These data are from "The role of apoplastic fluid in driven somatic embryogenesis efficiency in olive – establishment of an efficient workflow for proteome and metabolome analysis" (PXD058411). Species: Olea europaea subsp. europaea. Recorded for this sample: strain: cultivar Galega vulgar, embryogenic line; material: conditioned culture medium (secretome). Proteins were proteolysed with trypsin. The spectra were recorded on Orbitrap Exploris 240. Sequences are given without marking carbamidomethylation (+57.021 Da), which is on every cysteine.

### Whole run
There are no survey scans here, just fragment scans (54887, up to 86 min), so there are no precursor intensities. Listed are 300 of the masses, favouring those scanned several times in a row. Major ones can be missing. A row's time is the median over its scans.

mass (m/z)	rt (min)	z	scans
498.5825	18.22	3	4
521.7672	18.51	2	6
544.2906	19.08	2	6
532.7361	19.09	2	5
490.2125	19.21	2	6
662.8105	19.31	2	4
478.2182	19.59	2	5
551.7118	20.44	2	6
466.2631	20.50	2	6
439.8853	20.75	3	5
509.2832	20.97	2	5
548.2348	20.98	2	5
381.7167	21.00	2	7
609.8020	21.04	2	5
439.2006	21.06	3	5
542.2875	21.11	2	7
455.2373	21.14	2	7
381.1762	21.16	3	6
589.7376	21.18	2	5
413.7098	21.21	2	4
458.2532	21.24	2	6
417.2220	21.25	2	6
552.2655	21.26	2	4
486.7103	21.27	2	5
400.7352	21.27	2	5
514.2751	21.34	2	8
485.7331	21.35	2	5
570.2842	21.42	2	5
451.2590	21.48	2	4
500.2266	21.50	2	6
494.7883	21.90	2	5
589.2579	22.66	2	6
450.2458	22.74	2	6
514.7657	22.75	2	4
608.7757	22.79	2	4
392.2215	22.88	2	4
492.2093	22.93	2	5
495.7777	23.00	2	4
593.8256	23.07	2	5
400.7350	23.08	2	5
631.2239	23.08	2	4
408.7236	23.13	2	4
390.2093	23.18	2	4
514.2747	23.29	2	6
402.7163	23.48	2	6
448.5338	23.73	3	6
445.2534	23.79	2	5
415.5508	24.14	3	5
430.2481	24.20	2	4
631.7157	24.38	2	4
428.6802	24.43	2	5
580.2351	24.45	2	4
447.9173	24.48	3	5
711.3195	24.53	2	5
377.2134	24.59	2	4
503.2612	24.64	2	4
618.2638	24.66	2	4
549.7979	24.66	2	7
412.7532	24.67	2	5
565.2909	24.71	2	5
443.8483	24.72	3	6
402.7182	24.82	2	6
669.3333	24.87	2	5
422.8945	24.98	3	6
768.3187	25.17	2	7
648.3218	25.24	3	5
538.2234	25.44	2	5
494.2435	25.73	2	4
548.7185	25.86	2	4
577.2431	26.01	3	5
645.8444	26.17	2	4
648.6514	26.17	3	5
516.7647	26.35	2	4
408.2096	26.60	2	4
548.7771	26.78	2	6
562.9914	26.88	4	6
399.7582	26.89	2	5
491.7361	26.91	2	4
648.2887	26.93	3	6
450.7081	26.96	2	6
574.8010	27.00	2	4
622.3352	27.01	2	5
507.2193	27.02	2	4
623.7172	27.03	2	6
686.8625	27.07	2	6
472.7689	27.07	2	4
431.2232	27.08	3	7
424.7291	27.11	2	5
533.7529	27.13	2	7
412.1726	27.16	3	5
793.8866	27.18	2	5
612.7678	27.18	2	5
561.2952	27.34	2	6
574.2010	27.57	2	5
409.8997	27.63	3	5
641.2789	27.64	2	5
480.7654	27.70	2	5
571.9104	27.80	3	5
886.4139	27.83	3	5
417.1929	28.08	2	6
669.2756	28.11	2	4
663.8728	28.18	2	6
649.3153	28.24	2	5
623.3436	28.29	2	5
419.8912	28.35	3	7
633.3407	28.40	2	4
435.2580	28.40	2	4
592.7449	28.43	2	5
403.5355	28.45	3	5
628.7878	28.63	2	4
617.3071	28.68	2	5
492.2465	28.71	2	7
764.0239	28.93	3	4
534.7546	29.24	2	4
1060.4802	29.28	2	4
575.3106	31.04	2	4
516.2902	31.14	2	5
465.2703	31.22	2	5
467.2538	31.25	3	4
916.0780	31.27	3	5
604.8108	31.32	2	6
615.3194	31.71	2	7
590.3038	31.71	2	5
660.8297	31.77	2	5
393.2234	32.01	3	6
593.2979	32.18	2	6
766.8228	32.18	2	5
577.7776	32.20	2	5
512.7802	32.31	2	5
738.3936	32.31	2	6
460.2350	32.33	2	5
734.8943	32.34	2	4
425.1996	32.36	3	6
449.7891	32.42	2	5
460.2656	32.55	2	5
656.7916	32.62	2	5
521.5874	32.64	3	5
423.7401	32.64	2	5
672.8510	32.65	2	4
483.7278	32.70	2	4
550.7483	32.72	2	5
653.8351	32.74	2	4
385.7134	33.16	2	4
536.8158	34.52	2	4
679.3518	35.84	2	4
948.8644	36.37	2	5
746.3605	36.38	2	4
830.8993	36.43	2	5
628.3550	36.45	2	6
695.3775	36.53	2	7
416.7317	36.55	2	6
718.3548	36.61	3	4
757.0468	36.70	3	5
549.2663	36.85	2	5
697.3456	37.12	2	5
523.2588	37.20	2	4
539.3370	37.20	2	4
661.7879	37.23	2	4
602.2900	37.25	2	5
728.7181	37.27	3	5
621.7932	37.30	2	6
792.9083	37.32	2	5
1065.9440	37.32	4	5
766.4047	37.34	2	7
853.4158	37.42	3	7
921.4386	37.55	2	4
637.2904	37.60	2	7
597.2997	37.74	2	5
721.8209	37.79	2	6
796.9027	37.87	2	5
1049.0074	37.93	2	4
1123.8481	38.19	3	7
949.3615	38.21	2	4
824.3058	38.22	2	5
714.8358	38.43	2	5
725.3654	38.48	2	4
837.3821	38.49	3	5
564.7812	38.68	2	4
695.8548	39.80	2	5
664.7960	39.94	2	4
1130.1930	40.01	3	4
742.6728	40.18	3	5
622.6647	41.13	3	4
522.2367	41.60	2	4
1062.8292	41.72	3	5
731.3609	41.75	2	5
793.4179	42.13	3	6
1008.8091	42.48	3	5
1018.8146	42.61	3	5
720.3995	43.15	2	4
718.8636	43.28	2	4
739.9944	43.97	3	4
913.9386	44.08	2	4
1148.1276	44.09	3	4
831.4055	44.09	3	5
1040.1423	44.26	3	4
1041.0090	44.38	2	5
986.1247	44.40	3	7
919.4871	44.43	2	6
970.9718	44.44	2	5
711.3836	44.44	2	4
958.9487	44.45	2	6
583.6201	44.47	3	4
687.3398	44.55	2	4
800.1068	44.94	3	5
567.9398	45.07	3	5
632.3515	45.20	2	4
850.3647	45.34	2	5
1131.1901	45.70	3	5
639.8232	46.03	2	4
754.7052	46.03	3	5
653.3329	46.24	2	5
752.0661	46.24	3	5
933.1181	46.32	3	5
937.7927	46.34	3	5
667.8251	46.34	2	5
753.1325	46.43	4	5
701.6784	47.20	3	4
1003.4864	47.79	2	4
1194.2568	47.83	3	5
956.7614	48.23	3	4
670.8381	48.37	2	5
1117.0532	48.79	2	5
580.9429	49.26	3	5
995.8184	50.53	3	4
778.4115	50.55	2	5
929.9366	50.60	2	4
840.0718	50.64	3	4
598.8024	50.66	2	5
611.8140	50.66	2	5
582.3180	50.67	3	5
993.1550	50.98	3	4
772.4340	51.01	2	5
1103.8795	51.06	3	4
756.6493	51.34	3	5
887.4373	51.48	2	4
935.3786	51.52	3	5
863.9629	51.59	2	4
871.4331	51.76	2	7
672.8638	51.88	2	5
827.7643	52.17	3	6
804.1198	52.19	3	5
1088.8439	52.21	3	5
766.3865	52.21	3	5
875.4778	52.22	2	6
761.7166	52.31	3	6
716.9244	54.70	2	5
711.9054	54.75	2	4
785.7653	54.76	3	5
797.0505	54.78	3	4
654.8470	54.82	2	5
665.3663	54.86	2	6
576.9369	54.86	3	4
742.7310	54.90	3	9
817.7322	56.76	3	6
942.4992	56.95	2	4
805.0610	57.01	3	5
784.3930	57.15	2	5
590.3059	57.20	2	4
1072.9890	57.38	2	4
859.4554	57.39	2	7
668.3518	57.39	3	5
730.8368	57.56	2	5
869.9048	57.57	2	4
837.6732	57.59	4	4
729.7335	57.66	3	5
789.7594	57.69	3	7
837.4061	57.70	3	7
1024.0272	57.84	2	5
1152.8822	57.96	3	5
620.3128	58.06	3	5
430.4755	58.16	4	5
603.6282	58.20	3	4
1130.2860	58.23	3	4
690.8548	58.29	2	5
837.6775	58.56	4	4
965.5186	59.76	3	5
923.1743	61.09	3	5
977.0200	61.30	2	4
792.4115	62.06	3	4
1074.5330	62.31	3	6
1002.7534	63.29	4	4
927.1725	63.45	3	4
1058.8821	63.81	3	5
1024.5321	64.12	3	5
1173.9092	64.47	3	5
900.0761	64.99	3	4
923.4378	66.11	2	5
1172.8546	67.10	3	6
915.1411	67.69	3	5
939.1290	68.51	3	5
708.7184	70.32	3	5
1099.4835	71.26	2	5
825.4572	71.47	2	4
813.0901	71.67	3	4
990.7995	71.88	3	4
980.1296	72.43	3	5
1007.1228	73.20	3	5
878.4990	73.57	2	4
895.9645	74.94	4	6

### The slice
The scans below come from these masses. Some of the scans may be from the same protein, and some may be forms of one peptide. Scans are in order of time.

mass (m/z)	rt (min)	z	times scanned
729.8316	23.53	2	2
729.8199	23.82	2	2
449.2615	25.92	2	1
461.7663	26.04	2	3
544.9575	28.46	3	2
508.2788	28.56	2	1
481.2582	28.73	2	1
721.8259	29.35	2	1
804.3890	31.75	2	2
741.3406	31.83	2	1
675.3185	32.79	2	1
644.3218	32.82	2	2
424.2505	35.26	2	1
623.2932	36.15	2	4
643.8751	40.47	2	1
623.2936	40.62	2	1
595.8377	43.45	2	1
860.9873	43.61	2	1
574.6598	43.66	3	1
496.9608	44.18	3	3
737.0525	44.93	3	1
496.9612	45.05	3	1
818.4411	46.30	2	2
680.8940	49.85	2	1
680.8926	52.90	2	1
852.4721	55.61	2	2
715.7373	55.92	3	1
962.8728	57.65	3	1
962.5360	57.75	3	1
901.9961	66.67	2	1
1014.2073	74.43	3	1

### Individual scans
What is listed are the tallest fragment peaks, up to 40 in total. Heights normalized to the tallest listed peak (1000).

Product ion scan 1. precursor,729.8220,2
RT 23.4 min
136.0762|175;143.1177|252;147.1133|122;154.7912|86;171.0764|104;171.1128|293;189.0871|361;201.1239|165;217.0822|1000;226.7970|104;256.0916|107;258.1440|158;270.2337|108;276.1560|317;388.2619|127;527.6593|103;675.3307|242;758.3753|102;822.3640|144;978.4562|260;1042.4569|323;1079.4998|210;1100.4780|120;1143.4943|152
Peaks accounted for:
- y(1), 147.1133
- y(3), 388.2619
- y(6), 675.3307
- y(7), 822.3640
- y(9), 1042.4569
- y(10), 1143.4943
- b(2), 217.0822
- y(9)-CH4SO, 978.4562
- y(10)-CH4SO, 1079.4998
- a(2), 189.0871
- int VT, 201.1239
- int VTG, 258.1440
- Y immonium, 136.0762
Likeliest peptide: SEVTGYM[Oxidation]GDDQLK
Chance of being right: 99%

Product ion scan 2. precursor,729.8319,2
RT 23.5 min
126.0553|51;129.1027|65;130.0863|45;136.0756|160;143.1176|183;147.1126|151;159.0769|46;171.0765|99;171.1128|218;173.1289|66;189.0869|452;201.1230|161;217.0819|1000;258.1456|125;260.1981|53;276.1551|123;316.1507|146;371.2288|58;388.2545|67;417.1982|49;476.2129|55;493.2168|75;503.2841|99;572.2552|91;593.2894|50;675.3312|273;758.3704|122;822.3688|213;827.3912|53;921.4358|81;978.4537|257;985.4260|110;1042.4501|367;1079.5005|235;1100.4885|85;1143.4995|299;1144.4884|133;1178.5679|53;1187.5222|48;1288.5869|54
Same precursor as scan 1 and at about the same time. The peaks in common include that scan's b(2), y(1), y(3), y(6), y(7), y(9) and y(10).
Peaks accounted for:
- y(1), 147.1126
- y(2), 260.1981
- y(3), 388.2545
- y(4), 503.2841
- y(6), 675.3312
- y(7), 822.3688
- y(8), 985.4260
- y(8)++, 493.2168
- y(9), 1042.4501
- y(10), 1143.4995
- y(10)++, 572.2552
- b(2), 217.0819
- b(3), 316.1507
- b(4), 417.1982
- y(1)-H2O, 129.1027
- y(1)-NH3, 130.0863
- y(3)-NH3, 371.2288
- y(7)-CH4SO, 758.3704
- y(8)-CH4SO, 921.4358
- y(9)-CH4SO, 978.4537
- y(10)-CH4SO, 1079.5005
- y(11)-CH4SO, 1178.5679
- a(2), 189.0869
- int TG, 159.0769
- int VT-CO, 173.1289
- int VT, 201.1230
- int VTG, 258.1456
- Y immonium, 136.0756
Likeliest peptide: SEVTGYM[Oxidation]GDDQLK
Chance of being right: 90%

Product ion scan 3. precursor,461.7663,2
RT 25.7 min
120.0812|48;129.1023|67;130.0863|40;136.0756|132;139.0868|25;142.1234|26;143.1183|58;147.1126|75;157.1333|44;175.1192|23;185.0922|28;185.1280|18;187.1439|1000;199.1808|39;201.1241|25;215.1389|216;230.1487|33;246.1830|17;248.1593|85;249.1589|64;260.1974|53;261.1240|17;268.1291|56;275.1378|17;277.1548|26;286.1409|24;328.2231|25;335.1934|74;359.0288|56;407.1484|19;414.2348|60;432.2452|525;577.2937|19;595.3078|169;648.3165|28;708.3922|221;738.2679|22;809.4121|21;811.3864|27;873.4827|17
Peaks accounted for:
- y(1), 147.1126
- y(2), 248.1593
- y(3), 335.1934
- y(4), 432.2452
- y(5), 595.3078
- y(6), 708.3922
- b(2), 215.1389
- b(3), 328.2231
- y(1)-H2O, 129.1023
- y(1)-NH3, 130.0863
- y(2)-H2O, 230.1487
- y(4)-H2O, 414.2348
- y(5)-H2O, 577.2937
- a(2), 187.1439
- int PS, 185.0922
- int LY-CO, 249.1589
- int YP, 261.1240
- int PST-H2O, 268.1291
- int LY, 277.1548
- int PST, 286.1409
- Y immonium, 136.0756
Likeliest peptide: TLLYPSTK
Chance of being right: 99%

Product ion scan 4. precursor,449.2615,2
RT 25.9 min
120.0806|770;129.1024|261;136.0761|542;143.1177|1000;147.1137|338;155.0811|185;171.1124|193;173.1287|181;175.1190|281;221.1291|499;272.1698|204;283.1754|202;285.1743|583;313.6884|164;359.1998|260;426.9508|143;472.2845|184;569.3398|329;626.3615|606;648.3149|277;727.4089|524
Peaks accounted for:
- y(1), 175.1190
- y(2), 272.1698
- y(3), 359.1998
- y(4), 472.2845
- y(5), 569.3398
- y(5)++, 285.1743
- y(6)++, 313.6884
- y(7), 727.4089
- b(2), 171.1124
- b(7), 626.3615
- a(2), 143.1177
- int GP, 155.0811
Likeliest peptide: GLTGPLSPR
Chance of being right: 99%

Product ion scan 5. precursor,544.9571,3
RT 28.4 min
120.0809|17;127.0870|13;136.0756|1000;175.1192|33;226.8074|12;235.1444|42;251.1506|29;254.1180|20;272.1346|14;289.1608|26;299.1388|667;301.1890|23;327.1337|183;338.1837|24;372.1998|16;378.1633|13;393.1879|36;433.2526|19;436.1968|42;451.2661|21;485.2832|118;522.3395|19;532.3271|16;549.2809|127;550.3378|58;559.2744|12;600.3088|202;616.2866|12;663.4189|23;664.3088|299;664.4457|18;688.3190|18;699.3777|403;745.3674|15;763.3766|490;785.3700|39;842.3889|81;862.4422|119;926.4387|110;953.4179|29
Peaks accounted for:
- y(3), 301.1890
- y(5), 559.2744
- y(6), 688.3190
- y(7), 785.3700
- y(7)++, 393.1879
- y(8), 842.3889
- b(2), 251.1506
- b(3), 338.1837
- b(4), 451.2661
- b(5), 550.3378
- b(6), 663.4189
- y(9)-NH3, 953.4179
- b(4)-H2O, 433.2526
- b(5)-H2O, 532.3271
- a(5), 522.3395
Likeliest peptide: LHSIVIQGPEEEGPK
Chance of being right: 90%
Probably co-isolated: YYVDLM[Oxidation]NR/2 at m/z 545.26, with y(1) 175.1192, y(2) 289.1608, b(2) 327.1337, y(3) 436.1968, y(4) 549.2809, y(5) 664.3088, y(6) 763.3766, y(7) 926.4387

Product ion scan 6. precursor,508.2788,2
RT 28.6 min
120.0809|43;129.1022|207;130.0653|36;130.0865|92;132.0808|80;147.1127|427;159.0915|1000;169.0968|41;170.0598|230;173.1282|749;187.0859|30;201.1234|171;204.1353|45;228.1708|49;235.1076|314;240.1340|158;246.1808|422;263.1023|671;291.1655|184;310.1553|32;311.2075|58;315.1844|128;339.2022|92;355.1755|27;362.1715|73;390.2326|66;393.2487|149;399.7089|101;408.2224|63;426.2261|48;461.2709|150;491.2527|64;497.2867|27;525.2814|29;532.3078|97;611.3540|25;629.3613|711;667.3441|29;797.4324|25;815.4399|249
Peaks accounted for:
- y(1), 147.1127
- y(2), 204.1353
- y(3), 291.1655
- y(4), 390.2326
- y(5), 461.2709
- y(6), 532.3078
- y(7), 629.3613
- y(7)++, 315.1844
- y(8), 815.4399
- y(8)++, 408.2224
- b(2), 201.1234
- y(1)-H2O, 129.1022
- y(1)-NH3, 130.0865
- y(7)-H2O, 611.3540
- y(8)-H2O, 797.4324
- y(8)-NH3++, 399.7089
- a(2), 173.1282
- int PA, 169.0968
- int PAA, 240.1340
- int PAAV, 339.2022
- int WPA, 355.1755
- W immonium, 159.0915
Likeliest peptide: TVWPAAVSGK
Chance of being right: 99%

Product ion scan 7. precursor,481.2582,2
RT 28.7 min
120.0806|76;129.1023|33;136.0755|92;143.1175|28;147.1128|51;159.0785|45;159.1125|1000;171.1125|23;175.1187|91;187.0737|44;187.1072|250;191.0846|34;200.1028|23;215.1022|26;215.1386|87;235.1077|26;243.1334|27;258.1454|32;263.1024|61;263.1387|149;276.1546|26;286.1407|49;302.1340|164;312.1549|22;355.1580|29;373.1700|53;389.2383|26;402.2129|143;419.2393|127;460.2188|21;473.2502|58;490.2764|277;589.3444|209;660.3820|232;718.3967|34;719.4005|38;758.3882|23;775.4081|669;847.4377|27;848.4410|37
Peaks accounted for:
- y(1), 175.1187
- y(3), 419.2393
- y(4), 490.2764
- y(5), 589.3444
- y(6), 660.3820
- y(7), 775.4081
- b(2), 187.1072
- b(3), 302.1340
- b(4), 373.1700
- y(3)-NH3, 402.2129
- y(4)-NH3, 473.2502
- y(7)-NH3, 758.3882
- b(4)-H2O, 355.1580
- a(2), 159.1125
- int AV-CO, 143.1175
- int AV, 171.1125
- int VD, 215.1022
- int VDA, 286.1407
- F immonium, 120.0806
Likeliest peptide: SVDAVAPFR
Chance of being right: 99%

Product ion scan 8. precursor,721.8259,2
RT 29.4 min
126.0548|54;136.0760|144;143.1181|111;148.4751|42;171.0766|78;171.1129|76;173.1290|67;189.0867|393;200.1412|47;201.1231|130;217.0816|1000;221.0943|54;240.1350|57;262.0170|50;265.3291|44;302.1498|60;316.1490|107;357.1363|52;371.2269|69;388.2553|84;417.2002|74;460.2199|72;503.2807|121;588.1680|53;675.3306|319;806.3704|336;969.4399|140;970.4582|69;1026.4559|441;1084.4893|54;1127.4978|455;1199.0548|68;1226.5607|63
Against scan 1, the neutral mass is about 15.99 Da lighter. Shared peaks include scan 1's b(2), y(3) and y(6). Moved by the same mass: scan 1's y(7) to 806.3704, y(9) to 1026.4559, y(10) to 1127.4978.
Peaks accounted for:
- y(3), 388.2553
- y(4), 503.2807
- y(6), 675.3306
- y(7), 806.3704
- y(8), 969.4399
- y(9), 1026.4559
- y(10), 1127.4978
- y(11), 1226.5607
- b(2), 217.0816
- b(3), 316.1490
- b(4), 417.2002
- y(3)-NH3, 371.2269
- a(2), 189.0867
- int VT-CO, 173.1290
- int VT, 201.1231
- Y immonium, 136.0760
Likeliest peptide: SEVTGYMGDDQLK
Chance of being right: 99%

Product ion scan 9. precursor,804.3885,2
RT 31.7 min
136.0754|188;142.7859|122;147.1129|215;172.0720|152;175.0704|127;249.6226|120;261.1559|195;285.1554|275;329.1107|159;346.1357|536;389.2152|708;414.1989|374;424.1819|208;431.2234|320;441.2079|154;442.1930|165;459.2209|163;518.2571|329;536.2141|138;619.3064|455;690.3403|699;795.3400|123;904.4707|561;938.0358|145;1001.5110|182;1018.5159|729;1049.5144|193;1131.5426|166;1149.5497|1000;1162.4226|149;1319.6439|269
Peaks accounted for:
- y(1), 147.1129
- y(2), 261.1559
- y(4), 389.2152
- y(5), 518.2571
- y(6), 619.3064
- y(7), 690.3403
- y(9), 904.4707
- y(10), 1018.5159
- y(11), 1149.5497
- y(13), 1319.6439
- b(2), 175.0704
- b(4), 346.1357
- b(5), 459.2209
- y(11)-H2O, 1131.5426
- b(4)-NH3, 329.1107
- b(5)-H2O, 441.2079
- b(5)-NH3, 442.1930
- a(5), 431.2234
- int NG, 172.0720
- int NGL, 285.1554
Likeliest peptide: SSNGLMNTLATEGANK
Chance of being right: 99%

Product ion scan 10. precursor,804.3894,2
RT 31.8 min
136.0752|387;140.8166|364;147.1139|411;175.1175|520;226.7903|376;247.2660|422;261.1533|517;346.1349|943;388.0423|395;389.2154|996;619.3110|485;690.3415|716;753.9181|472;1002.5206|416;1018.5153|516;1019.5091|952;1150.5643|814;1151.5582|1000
The same precursor as scan 9 and at about the same time. Shared peaks include that scan's b(4), y(1), y(2), y(4), y(6), y(7) and y(10).
Peaks accounted for:
- y(1), 147.1139
- y(2), 261.1533
- y(4), 389.2154
- y(6), 619.3110
- y(7), 690.3415
- y(10), 1018.5153
- b(4), 346.1349
Likeliest peptide: SSNGLMNTLATEGANK
Chance of being right: 90%

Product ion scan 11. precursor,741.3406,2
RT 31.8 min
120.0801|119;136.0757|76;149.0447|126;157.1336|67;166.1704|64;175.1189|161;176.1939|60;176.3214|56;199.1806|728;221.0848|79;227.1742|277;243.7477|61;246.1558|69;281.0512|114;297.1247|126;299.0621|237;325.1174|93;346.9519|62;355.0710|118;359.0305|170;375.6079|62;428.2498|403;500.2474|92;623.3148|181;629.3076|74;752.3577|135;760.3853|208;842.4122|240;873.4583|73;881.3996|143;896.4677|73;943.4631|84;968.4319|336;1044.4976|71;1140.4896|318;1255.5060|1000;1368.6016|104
Peaks accounted for:
- y(1), 175.1189
- y(2), 246.1558
- y(5), 623.3148
- y(6), 752.3577
- y(7), 881.3996
- y(8), 968.4319
- y(10), 1140.4896
- y(11), 1255.5060
- y(12), 1368.6016
- b(2), 227.1742
- a(2), 199.1806
- F immonium, 120.0801
Likeliest peptide: LLDGDSEETEFAR
Chance of being right: 99%

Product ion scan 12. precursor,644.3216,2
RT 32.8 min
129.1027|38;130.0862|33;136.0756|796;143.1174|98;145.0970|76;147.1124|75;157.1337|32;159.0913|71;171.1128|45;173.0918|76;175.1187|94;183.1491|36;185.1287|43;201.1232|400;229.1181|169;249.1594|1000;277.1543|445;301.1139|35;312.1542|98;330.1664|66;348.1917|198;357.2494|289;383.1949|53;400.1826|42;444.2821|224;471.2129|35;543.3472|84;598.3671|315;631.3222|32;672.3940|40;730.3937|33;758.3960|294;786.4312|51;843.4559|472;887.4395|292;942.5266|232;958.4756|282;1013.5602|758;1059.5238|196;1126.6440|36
Peaks accounted for:
- y(1), 175.1187
- y(5), 598.3671
- y(6), 758.3960
- y(7), 887.4395
- y(8), 958.4756
- y(9), 1059.5238
- b(2), 229.1181
- b(3), 330.1664
- b(3)-H2O, 312.1542
- b(4)-H2O, 383.1949
- a(2), 201.1232
Likeliest peptide: DLTAECPNVLR
Chance of being right: 99%

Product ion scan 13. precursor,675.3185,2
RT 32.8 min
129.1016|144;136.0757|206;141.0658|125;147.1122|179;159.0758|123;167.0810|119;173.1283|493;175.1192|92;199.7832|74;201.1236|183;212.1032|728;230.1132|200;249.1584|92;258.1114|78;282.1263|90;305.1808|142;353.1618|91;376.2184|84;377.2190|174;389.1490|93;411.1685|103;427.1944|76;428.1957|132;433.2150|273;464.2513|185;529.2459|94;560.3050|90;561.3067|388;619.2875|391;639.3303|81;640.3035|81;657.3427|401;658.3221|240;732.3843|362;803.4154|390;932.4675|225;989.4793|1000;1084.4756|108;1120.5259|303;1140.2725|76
Peaks accounted for:
- y(1), 175.1192
- y(4), 433.2150
- y(5), 619.2875
- y(6), 732.3843
- y(7), 803.4154
- y(8), 932.4675
- y(9), 989.4793
- y(10), 1120.5259
- b(2), 159.0758
- b(3), 230.1132
- b(2)-H2O, 141.0658
- b(3)-H2O, 212.1032
- int AMGE, 389.1490
Likeliest peptide: ASAMGEALWSGNR
Chance of being right: 99%

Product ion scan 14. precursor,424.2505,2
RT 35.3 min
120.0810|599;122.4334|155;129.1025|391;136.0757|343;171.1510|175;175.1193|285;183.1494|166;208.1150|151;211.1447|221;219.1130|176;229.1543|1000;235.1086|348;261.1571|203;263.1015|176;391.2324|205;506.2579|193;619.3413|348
Peaks accounted for:
- y(2), 229.1543
- b(3), 391.2324
- b(4), 506.2579
- b(5), 619.3413
- b(2)-NH3, 211.1447
- Y immonium, 136.0757
Likeliest peptide: KVYDIPL
Chance of being right: 90%

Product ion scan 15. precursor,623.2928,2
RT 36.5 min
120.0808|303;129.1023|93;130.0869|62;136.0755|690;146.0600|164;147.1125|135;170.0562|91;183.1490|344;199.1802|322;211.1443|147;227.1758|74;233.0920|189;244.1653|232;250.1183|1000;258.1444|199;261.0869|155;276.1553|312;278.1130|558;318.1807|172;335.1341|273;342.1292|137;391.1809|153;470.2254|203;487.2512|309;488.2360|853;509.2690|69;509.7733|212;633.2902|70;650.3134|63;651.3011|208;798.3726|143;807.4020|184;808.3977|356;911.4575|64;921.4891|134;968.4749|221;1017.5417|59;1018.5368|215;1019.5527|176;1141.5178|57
Peaks accounted for:
- y(1), 147.1125
- y(2), 276.1553
- y(3), 391.1809
- y(4), 488.2360
- y(5), 651.3011
- y(6), 798.3726
- y(7), 911.4575
- y(8), 968.4749
- b(2), 278.1130
- b(3), 335.1341
- y(1)-H2O, 129.1023
- y(1)-NH3, 130.0869
- y(2)-H2O, 258.1444
- y(4)-H2O, 470.2254
- y(5)-H2O, 633.2902
- b(2)-NH3, 261.0869
- a(2), 250.1183
- int GLF, 318.1807
- int PN[Deamidated]E, 342.1292
- F immonium, 120.0808
- Y immonium, 136.0755
Likeliest peptide: NYGLFYPN[Deamidated]EK
Chance of being right: 99%

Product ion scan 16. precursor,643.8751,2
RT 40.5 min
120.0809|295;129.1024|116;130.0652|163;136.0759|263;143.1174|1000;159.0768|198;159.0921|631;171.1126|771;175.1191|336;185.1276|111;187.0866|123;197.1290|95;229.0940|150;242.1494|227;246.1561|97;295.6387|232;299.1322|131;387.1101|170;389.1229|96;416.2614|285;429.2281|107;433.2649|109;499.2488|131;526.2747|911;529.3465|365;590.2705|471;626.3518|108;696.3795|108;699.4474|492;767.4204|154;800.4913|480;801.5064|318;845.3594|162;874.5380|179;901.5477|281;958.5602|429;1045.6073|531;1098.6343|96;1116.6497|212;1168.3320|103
Peaks accounted for:
- y(1), 175.1191
- y(2), 246.1561
- y(4), 416.2614
- y(5), 529.3465
- y(7), 699.4474
- y(8), 800.4913
- y(9), 901.5477
- y(10), 958.5602
- y(11), 1045.6073
- y(12), 1116.6497
- b(2), 171.1126
- b(3), 242.1494
- y(12)-H2O, 1098.6343
- a(2), 143.1174
- int AS, 159.0768
- int LA, 185.1276
Likeliest peptide: GLASGTTGILGLAR
Chance of being right: 99%

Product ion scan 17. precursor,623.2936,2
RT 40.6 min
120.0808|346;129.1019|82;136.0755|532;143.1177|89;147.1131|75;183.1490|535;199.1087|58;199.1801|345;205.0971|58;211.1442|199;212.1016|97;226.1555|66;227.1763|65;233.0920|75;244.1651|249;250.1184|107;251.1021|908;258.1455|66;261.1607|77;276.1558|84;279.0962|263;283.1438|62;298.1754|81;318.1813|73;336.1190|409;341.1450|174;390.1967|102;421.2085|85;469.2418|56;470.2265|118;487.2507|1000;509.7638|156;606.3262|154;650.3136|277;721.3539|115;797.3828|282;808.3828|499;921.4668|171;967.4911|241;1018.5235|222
Peaks accounted for:
- y(1), 147.1131
- y(2), 276.1558
- y(3), 390.1967
- y(4), 487.2507
- y(5), 650.3136
- y(6), 797.3828
- y(8), 967.4911
- b(2), 279.0962
- b(3), 336.1190
- y(1)-H2O, 129.1019
- y(2)-H2O, 258.1455
- y(4)-H2O, 469.2418
- y(4)-NH3, 470.2265
- a(2), 251.1021
- int PN, 212.1016
- int LF, 261.1607
- int GLF, 318.1813
- int PNE, 341.1450
- F immonium, 120.0808
- Y immonium, 136.0755
Likeliest peptide: N[Deamidated]YGLFYPNEK
Chance of being right: 98%

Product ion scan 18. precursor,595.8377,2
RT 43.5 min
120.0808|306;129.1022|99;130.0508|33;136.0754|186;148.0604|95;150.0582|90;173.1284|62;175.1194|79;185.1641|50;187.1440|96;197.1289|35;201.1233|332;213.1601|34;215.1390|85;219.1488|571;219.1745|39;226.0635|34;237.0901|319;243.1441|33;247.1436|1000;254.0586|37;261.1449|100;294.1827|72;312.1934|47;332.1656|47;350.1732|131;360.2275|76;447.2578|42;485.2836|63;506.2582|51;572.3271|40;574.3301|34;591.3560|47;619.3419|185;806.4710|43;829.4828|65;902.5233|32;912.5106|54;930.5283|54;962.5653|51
Against scan 14, this peptide measures about 343.17 Da heavier. The peaks in common include scan 14's b(4) and b(5). Shifted by that mass: scan 14's y(2) to 572.3271 (y(5) here).
Peaks accounted for:
- y(1), 148.0604
- y(2), 261.1449
- y(5), 572.3271
- b(4), 506.2582
- b(5), 619.3419
- b(7), 829.4828
- b(8), 930.5283
- y(1)-H2O, 130.0508
- b(8)-H2O, 912.5106
- Y immonium, 136.0754
Likeliest peptide: KVYDIPLTLE
Chance of being right: 99%

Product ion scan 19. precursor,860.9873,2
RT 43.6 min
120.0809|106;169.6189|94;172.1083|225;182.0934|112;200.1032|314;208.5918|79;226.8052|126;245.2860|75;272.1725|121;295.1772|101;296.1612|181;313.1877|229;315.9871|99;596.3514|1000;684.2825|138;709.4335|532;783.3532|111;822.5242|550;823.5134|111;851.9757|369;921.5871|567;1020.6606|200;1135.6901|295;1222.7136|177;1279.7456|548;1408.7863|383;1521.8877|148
Peaks accounted for:
- y(2), 272.1725
- y(6), 596.3514
- y(7), 709.4335
- y(8), 822.5242
- y(9), 921.5871
- y(10), 1020.6606
- y(11), 1135.6901
- y(12), 1222.7136
- y(13), 1279.7456
- y(14), 1408.7863
- y(15), 1521.8877
- b(2), 200.1032
- b(3), 313.1877
- b(2)-H2O, 182.0934
- b(3)-H2O, 295.1772
- b(3)-NH3, 296.1612
- b(7)-NH3, 684.2825
- b(8)-NH3, 783.3532
- a(2), 172.1083
- p-H2O++, 851.9757
Likeliest peptide: QALEGSDVVIIPAGVPR
Chance of being right: 99%

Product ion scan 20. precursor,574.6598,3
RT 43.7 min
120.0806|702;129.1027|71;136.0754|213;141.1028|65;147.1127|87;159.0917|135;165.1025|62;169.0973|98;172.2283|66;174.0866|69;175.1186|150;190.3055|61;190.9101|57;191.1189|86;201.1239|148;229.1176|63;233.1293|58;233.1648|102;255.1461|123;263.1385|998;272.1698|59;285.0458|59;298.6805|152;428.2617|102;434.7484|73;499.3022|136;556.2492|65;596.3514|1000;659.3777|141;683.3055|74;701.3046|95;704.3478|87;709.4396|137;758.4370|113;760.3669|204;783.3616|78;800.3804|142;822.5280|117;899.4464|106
Peaks accounted for:
- y(1), 175.1186
- y(2), 272.1698
- y(4), 428.2617
- y(5), 499.3022
- y(6), 596.3514
- y(6)++, 298.6805
- y(7), 709.4396
- y(8), 822.5280
- b(7), 701.3046
- b(8), 800.3804
- b(9), 899.4464
- y(2)-NH3, 255.1461
- b(7)-H2O, 683.3055
- b(8)-NH3, 783.3616
Likeliest peptide: QALEGSDVVIIPAGVPR selected as M+1
Chance of being right: 99%

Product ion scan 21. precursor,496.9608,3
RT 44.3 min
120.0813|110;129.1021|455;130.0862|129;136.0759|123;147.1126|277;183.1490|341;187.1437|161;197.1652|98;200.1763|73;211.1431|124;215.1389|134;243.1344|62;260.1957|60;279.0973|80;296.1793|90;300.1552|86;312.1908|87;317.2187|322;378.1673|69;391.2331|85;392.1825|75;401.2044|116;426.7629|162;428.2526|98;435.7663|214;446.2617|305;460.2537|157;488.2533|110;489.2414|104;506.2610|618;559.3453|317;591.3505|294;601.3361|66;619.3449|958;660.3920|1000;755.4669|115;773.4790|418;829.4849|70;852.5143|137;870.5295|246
Relative to scan 18, the neutral mass is about 298.20 Da heavier. Recurring here: that scan's b(4), b(5) and b(7). Shifted by that mass: that scan's y(1) to 446.2617 (y(4) here), y(2) to 559.3453 (y(5) here), y(5) to 870.5295 (y(8) here).
Peaks accounted for:
- y(1), 147.1126
- y(2), 260.1957
- y(3), 317.2187
- y(4), 446.2617
- y(5), 559.3453
- y(6), 660.3920
- y(7), 773.4790
- y(8), 870.5295
- y(8)++, 435.7663
- b(3), 391.2331
- b(4), 506.2610
- b(5), 619.3449
- b(7), 829.4849
- y(1)-H2O, 129.1021
- y(1)-NH3, 130.0862
- y(4)-H2O, 428.2526
- y(7)-H2O, 755.4669
- y(8)-H2O, 852.5143
- y(8)-H2O++, 426.7629
- b(2)-NH3, 211.1431
- b(4)-H2O, 488.2533
- b(5)-H2O, 601.3361
- a(2), 200.1763
- a(5), 591.3505
- int LT-CO, 187.1437
- int LT, 215.1389
- int LE, 243.1344
- int YD, 279.0973
- int LEG, 300.1552
- int PLT, 312.1908
- int VYD, 378.1673
- int YDI, 392.1825
- int TLEG, 401.2044
- Y immonium, 136.0759
Likeliest peptide: KVYDIPLTLEGLK
Chance of being right: 99%

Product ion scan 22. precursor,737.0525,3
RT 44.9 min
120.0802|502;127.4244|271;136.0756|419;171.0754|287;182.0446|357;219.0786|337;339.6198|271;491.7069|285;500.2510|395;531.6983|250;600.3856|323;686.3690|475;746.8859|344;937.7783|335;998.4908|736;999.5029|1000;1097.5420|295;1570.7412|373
Peaks accounted for:
- y(6), 686.3690
- y(9), 999.5029
- y(9)++, 500.2510
- b(9), 998.4908
- F immonium, 120.0802
Likeliest peptide: ITDSHSFPLVLPSEPELAEK
Chance of being right: 60%
Not ruled out: other (prob. 40%)

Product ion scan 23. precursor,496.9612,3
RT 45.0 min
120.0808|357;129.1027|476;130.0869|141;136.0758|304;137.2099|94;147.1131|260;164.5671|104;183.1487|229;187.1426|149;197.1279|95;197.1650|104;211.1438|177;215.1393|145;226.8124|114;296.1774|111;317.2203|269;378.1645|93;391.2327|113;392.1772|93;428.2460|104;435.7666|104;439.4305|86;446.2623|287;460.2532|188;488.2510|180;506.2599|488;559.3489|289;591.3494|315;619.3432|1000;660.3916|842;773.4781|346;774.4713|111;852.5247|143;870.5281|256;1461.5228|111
The same precursor as scan 21. Shared peaks include scan 21's y(1), y(3), y(4), y(5), y(6), y(7), y(8) and y(8)++.
Peaks accounted for:
- y(1), 147.1131
- y(3), 317.2203
- y(4), 446.2623
- y(5), 559.3489
- y(6), 660.3916
- y(7), 773.4781
- y(8), 870.5281
- y(8)++, 435.7666
- b(3), 391.2327
- b(4), 506.2599
- b(5), 619.3432
- y(1)-H2O, 129.1027
- y(1)-NH3, 130.0869
- y(4)-H2O, 428.2460
- y(8)-H2O, 852.5247
- b(2)-NH3, 211.1438
- b(4)-H2O, 488.2510
- a(5), 591.3494
- int LT-CO, 187.1426
- int LT-H2O, 197.1279
- int LT, 215.1393
- int VYD, 378.1645
- Y immonium, 136.0758
Likeliest peptide: KVYDIPLTLEGLK
Chance of being right: 99%

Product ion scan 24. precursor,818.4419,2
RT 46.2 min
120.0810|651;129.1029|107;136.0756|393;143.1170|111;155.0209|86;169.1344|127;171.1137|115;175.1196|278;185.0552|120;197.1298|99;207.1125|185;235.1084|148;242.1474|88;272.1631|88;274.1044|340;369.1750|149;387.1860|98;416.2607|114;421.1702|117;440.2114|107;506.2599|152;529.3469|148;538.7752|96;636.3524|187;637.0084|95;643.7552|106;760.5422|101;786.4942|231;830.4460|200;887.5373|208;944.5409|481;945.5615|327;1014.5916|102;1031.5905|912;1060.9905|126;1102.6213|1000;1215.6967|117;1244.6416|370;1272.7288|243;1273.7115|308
Peaks accounted for:
- y(1), 175.1196
- y(4), 416.2607
- y(5), 529.3469
- y(8), 786.4942
- y(9), 887.5373
- y(10), 944.5409
- y(11), 1031.5905
- y(12), 1102.6213
- y(13), 1215.6967
- y(14), 1272.7288
- b(2), 235.1084
- b(4), 421.1702
- a(2), 207.1125
- int GL-CO, 143.1170
- int GL, 171.1137
- int LAS, 272.1631
- int SEG, 274.1044
- int SEGL, 387.1860
- F immonium, 120.0810
Likeliest peptide: FSEGLASGTSGILGLAR
Chance of being right: 99%

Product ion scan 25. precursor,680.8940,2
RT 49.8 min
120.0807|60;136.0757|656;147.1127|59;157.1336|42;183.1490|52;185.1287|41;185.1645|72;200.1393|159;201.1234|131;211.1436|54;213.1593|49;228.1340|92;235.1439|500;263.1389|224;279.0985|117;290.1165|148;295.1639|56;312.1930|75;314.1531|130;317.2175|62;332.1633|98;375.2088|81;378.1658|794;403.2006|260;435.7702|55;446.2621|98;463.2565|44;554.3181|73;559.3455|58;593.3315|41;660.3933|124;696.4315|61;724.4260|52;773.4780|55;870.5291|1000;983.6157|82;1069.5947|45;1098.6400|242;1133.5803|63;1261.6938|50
Against scan 21, the neutral mass is about 128.09 Da lighter. Shared peaks include scan 21's y(1), y(3), y(4), y(5), y(6), y(7), y(8) and y(8)++. Shifted by that mass: scan 21's b(3) to 263.1389 (b(2) here), b(4) to 378.1658 (b(3) here).
Peaks accounted for:
- y(1), 147.1127
- y(3), 317.2175
- y(4), 446.2621
- y(5), 559.3455
- y(6), 660.3933
- y(7), 773.4780
- y(8), 870.5291
- y(8)++, 435.7702
- y(9), 983.6157
- y(10), 1098.6400
- y(11), 1261.6938
- b(2), 263.1389
- b(3), 378.1658
- a(2), 235.1439
- int IP-CO, 183.1490
- int IP, 211.1436
- int YD, 279.0985
- int PLT, 312.1930
- int PLTLE, 554.3181
- Y immonium, 136.0757
Likeliest peptide: VYDIPLTLEGLK
Chance of being right: 99%

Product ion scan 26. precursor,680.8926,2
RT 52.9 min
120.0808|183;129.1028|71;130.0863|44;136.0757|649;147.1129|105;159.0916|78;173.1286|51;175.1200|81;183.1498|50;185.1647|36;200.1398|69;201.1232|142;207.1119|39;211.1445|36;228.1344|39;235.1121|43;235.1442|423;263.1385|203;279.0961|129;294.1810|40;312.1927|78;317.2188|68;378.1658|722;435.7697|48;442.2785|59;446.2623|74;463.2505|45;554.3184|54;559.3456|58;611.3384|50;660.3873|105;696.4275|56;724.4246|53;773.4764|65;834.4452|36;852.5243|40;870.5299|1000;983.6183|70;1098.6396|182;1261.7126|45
Same precursor as scan 25, but 3 min later. Recurring here: scan 25's y(5), y(6), y(7), y(8), y(8)++, y(9), y(10) and y(11).
Peaks accounted for:
- y(1), 147.1129
- y(3), 317.2188
- y(4), 446.2623
- y(5), 559.3456
- y(6), 660.3873
- y(7), 773.4764
- y(8), 870.5299
- y(8)++, 435.7697
- y(9), 983.6183
- y(10), 1098.6396
- y(11), 1261.7126
- b(2), 263.1385
- b(3), 378.1658
- y(1)-H2O, 129.1028
- y(1)-NH3, 130.0863
- y(8)-H2O, 852.5243
- a(2), 235.1442
- int IP-CO, 183.1498
- int IP, 211.1445
- int YD, 279.0961
- int PLT-H2O, 294.1810
- int PLT, 312.1927
- int PLTLE, 554.3184
- int PLTLEG, 611.3384
- Y immonium, 136.0757
Likeliest peptide: VYDIPLTLEGLK
Chance of being right: 99%

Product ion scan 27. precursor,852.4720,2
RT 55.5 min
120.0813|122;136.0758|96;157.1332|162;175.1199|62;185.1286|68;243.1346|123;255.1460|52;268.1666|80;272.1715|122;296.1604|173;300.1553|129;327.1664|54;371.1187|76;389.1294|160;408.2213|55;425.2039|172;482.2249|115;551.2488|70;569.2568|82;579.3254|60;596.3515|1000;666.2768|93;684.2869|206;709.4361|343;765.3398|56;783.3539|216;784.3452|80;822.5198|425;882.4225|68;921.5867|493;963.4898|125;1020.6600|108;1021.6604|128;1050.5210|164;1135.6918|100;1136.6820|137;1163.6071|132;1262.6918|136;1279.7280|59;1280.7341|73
Against scan 19, this peptide measures about 17.03 Da lighter. Recurring here: that scan's y(2), y(6), y(7), y(8), y(9), y(10), y(11) and y(13). Shifted by that mass: that scan's b(3) to 296.1604.
Peaks accounted for:
- y(1), 175.1199
- y(2), 272.1715
- y(6), 596.3515
- y(7), 709.4361
- y(8), 822.5198
- y(9), 921.5867
- y(10), 1020.6600
- y(11), 1135.6918
- y(13), 1279.7280
- b(3), 296.1604
- b(4), 425.2039
- b(5), 482.2249
- b(6), 569.2568
- b(7), 684.2869
- b(8), 783.3539
- b(9), 882.4225
- y(2)-NH3, 255.1460
- y(6)-NH3, 579.3254
- b(6)-H2O, 551.2488
- b(7)-H2O, 666.2768
- b(8)-H2O, 765.3398
- a(3), 268.1666
- int AL-CO, 157.1332
- int AL, 185.1286
- int LE, 243.1346
- int LEG, 300.1553
- int EGSD, 389.1294
- y(10) M+1, 1021.6604
- y(13) M+1, 1280.7341
Likeliest peptide: [Gln->pyro-Glu]-QALEGSDVVIIPAGVPR
Chance of being right: 99%

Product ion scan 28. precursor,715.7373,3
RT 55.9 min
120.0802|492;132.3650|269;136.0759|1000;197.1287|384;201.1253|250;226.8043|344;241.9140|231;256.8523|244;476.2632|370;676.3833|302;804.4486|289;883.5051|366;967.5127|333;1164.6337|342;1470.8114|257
Peaks accounted for:
- y(4), 476.2632
- y(6), 676.3833
- y(7), 804.4486
- y(8), 967.5127
- b(8), 883.5051
- int VP, 197.1287
- int SL, 201.1253
- Y immonium, 136.0759
Likeliest peptide: VSLLLYHGVPVYQSLGMLR
Chance of being right: 90%

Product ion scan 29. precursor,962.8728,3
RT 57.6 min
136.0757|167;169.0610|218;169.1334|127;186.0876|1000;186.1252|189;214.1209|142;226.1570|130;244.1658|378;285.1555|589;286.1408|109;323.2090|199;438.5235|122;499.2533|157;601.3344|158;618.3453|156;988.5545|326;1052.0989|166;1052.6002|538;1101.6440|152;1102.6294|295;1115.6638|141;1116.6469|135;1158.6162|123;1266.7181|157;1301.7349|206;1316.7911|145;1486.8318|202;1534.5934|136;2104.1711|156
Peaks accounted for:
- y(2), 244.1658
- y(9), 988.5545
- y(10), 1101.6440
- y(21)++, 1052.0989
- b(2), 186.0876
- b(3), 285.1555
- y(2)-H2O, 226.1570
- b(2)-NH3, 169.0610
- int NV-CO, 186.1252
- int NV, 214.1209
- int VAD, 286.1408
- y(21)++ M+1, 1052.6002
Likeliest peptide: ANVADVNVPVVGGHAGITILPLFSQATPK selected as M+1
Chance of being right: 55%
Not ruled out: other (prob. 45%)

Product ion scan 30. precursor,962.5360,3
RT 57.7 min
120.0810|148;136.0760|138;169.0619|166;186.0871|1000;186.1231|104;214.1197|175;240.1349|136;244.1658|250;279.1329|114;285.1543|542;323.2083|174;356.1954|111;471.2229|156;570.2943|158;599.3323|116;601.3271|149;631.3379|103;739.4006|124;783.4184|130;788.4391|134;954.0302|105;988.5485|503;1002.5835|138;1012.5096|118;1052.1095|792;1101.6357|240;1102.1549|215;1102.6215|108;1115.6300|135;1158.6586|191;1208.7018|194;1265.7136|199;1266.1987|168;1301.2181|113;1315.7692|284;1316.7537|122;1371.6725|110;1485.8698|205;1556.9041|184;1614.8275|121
Peaks accounted for:
- y(2), 244.1658
- y(6), 631.3379
- y(9), 988.5485
- y(10), 1101.6357
- y(12), 1315.7692
- y(14), 1485.8698
- y(15), 1556.9041
- y(19)++, 954.0302
- y(21)++, 1052.1095
- y(23)++, 1158.6586
- y(25)++, 1265.7136
- y(26)++, 1301.2181
- b(2), 186.0871
- b(3), 285.1543
- b(4), 356.1954
- b(5), 471.2229
- b(6), 570.2943
- b(2)-NH3, 169.0619
- int NV-CO, 186.1231
- int NV, 214.1197
- F immonium, 120.0810
Likeliest peptide: ANVADVNVPVVGGHAGITILPLFSQATPK
Chance of being right: 99%

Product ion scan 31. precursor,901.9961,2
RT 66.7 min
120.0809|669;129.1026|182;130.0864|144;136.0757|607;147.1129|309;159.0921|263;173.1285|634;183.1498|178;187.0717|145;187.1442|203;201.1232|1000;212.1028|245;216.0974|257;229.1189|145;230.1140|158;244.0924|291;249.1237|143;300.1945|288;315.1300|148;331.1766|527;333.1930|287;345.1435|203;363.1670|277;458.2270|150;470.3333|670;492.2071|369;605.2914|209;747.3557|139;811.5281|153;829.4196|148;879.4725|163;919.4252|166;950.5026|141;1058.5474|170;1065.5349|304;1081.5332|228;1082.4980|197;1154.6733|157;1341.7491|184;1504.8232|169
Peaks accounted for:
- y(1), 147.1129
- y(4), 470.3333
- y(7), 811.5281
- y(10), 1154.6733
- b(2), 201.1232
- b(3), 300.1945
- y(1)-H2O, 129.1026
- y(1)-NH3, 130.0864
- a(2), 173.1285
- Y immonium, 136.0757
- W immonium, 159.0921
Likeliest peptide: TVVYWEDVLLDPIIK
Chance of being right: 90%

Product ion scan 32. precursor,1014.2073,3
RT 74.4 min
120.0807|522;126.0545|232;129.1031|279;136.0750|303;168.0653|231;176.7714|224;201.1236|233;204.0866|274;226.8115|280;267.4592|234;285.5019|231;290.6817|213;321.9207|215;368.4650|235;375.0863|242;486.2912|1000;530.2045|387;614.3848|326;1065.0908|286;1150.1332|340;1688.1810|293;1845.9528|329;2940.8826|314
Peaks accounted for:
- y(4), 486.2912
- y(5), 614.3848
- y(16), 1845.9528
- y(19)++, 1065.0908
- y(21)++, 1150.1332
- b(5), 530.2045
- y(1)-H2O, 129.1031
- int LS, 201.1236
- F immonium, 120.0807
Likeliest peptide: N[Deamidated]GVEEVLGLGLLSEFEQQGLEALKPELK
Chance of being right: 60%
Not ruled out: other (prob. 40%)

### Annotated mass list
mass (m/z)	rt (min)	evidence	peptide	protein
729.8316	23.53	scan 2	SEVTGYM[Oxidation]GDDQLK	Malate dehydrogenase (A0A8S0PLI9)
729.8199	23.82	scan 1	SEVTGYM[Oxidation]GDDQLK	Malate dehydrogenase (A0A8S0PLI9)
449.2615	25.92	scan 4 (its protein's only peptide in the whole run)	GLTGPLSPR	non-specific serine/threonine protein kinase (A0A8S0UK58) (rests on one peptide)
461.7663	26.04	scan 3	TLLYPSTK	Thaumatin-like protein (A0A8S0RI49)
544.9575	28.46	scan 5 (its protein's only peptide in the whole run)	LHSIVIQGPEEEGPK	PITH domain-containing At3g04780 (A0A8S0UYG0) (rests on one peptide)
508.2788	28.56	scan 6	TVWPAAVSGK	Thaumatin-like protein (A0A8S0RI49)
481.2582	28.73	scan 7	SVDAVAPFR	Basic 7S globulin-like (A0A8S0SQN9)
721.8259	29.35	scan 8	SEVTGYMGDDQLK	Malate dehydrogenase (A0A8S0PLI9)
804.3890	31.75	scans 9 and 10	SSNGLMNTLATEGANK	Fasciclin-like arabinogalactan 2 (A0A8S0TYQ9)
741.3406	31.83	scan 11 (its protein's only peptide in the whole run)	LLDGDSEETEFAR	CREG1 (A0A8S0VL89) (rests on one peptide)
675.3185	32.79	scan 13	ASAMGEALWSGNR	Beta-hexosaminidase (A0A8S0RP86)
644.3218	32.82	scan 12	DLTAECPNVLR	Thaumatin-like protein (A0A8S0RI49)
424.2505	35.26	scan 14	KVYDIPL	glucan endo-1,3-beta-D-glucosidase (A0A8S0UNL5)
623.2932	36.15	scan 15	NYGLFYPN[Deamidated]EK	glucan endo-1,3-beta-D-glucosidase (A0A8S0UNL5)
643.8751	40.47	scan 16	GLASGTTGILGLAR	Basic 7S globulin-like (A0A8S0SQN9)
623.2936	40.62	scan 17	N[Deamidated]YGLFYPNEK	glucan endo-1,3-beta-D-glucosidase (A0A8S0UNL5)
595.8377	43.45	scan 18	KVYDIPLTLE	glucan endo-1,3-beta-D-glucosidase (A0A8S0UNL5)
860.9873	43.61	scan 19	QALEGSDVVIIPAGVPR	Malate dehydrogenase (A0A8S0PLI9)
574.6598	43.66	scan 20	QALEGSDVVIIPAGVPR selected as M+1	Malate dehydrogenase (A0A8S0PLI9)
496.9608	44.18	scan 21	KVYDIPLTLEGLK	glucan endo-1,3-beta-D-glucosidase (A0A8S0UNL5)
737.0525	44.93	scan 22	ITDSHSFPLVLPSEPELAEK (uncertain)	Beta-hexosaminidase (A0A8S0RP86), if the peptide is right
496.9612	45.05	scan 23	KVYDIPLTLEGLK	glucan endo-1,3-beta-D-glucosidase (A0A8S0UNL5)
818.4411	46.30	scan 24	FSEGLASGTSGILGLAR	a variant or close relative of Basic 7S globulin-like (A0A8S0SQN9)
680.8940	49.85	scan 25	VYDIPLTLEGLK	glucan endo-1,3-beta-D-glucosidase (A0A8S0UNL5)
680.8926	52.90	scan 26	VYDIPLTLEGLK	glucan endo-1,3-beta-D-glucosidase (A0A8S0UNL5)
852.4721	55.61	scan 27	[Gln->pyro-Glu]-QALEGSDVVIIPAGVPR	Malate dehydrogenase (A0A8S0PLI9)
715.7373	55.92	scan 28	VSLLLYHGVPVYQSLGMLR	Fasciclin-like arabinogalactan 2 (A0A8S0TYQ9)
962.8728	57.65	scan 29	ANVADVNVPVVGGHAGITILPLFSQATPK selected as M+1 (uncertain)	a variant or close relative of Malate dehydrogenase (A0A8S0PLI9), if the peptide is right
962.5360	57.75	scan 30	ANVADVNVPVVGGHAGITILPLFSQATPK	a variant or close relative of Malate dehydrogenase (A0A8S0PLI9)
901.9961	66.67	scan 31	TVVYWEDVLLDPIIK	Beta-hexosaminidase (A0A8S0RP86)
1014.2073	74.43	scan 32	N[Deamidated]GVEEVLGLGLLSEFEQQGLEALKPELK (uncertain)	Malate dehydrogenase (A0A8S0PLI9), if the peptide is right

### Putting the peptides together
- Scans 1, 2, 8, 19, 20, 27 and 30: 3 peptides of Malate dehydrogenase (OLEA9_A026118, A0A8S0PLI9) or of its close relatives. Scans 29 and 32 may belong here too.
- Scans 3, 6 and 12: 3 peptides of Thaumatin-like protein (OLEA9_A012647, A0A8S0RI49). These scans cover residues 33-42, 58-65 and 150-160 of its 226 residues.
- Scans 7, 16 and 24: 3 peptides of Basic 7S globulin-like (OLEA9_A002015, A0A8S0SQN9) or of its close relatives.
- Scans 9, 10 and 28: 2 peptides of Fasciclin-like arabinogalactan 2 (OLEA9_A062237, A0A8S0TYQ9). These scans cover residues 247-281 of its 403 residues.
- Scans 13 and 31: 2 peptides of Beta-hexosaminidase (OLEA9_A097217, A0A8S0RP86). These scans cover residues 382-396 and 519-531 of its 583 residues. Scan 22 may belong here too.
- Scans 14, 15, 17, 18, 21, 23, 25 and 26: 5 peptides of glucan endo-1,3-beta-D-glucosidase (OLEA9_A078014, A0A8S0UNL5). These scans cover residues 330-352 of its 474 residues.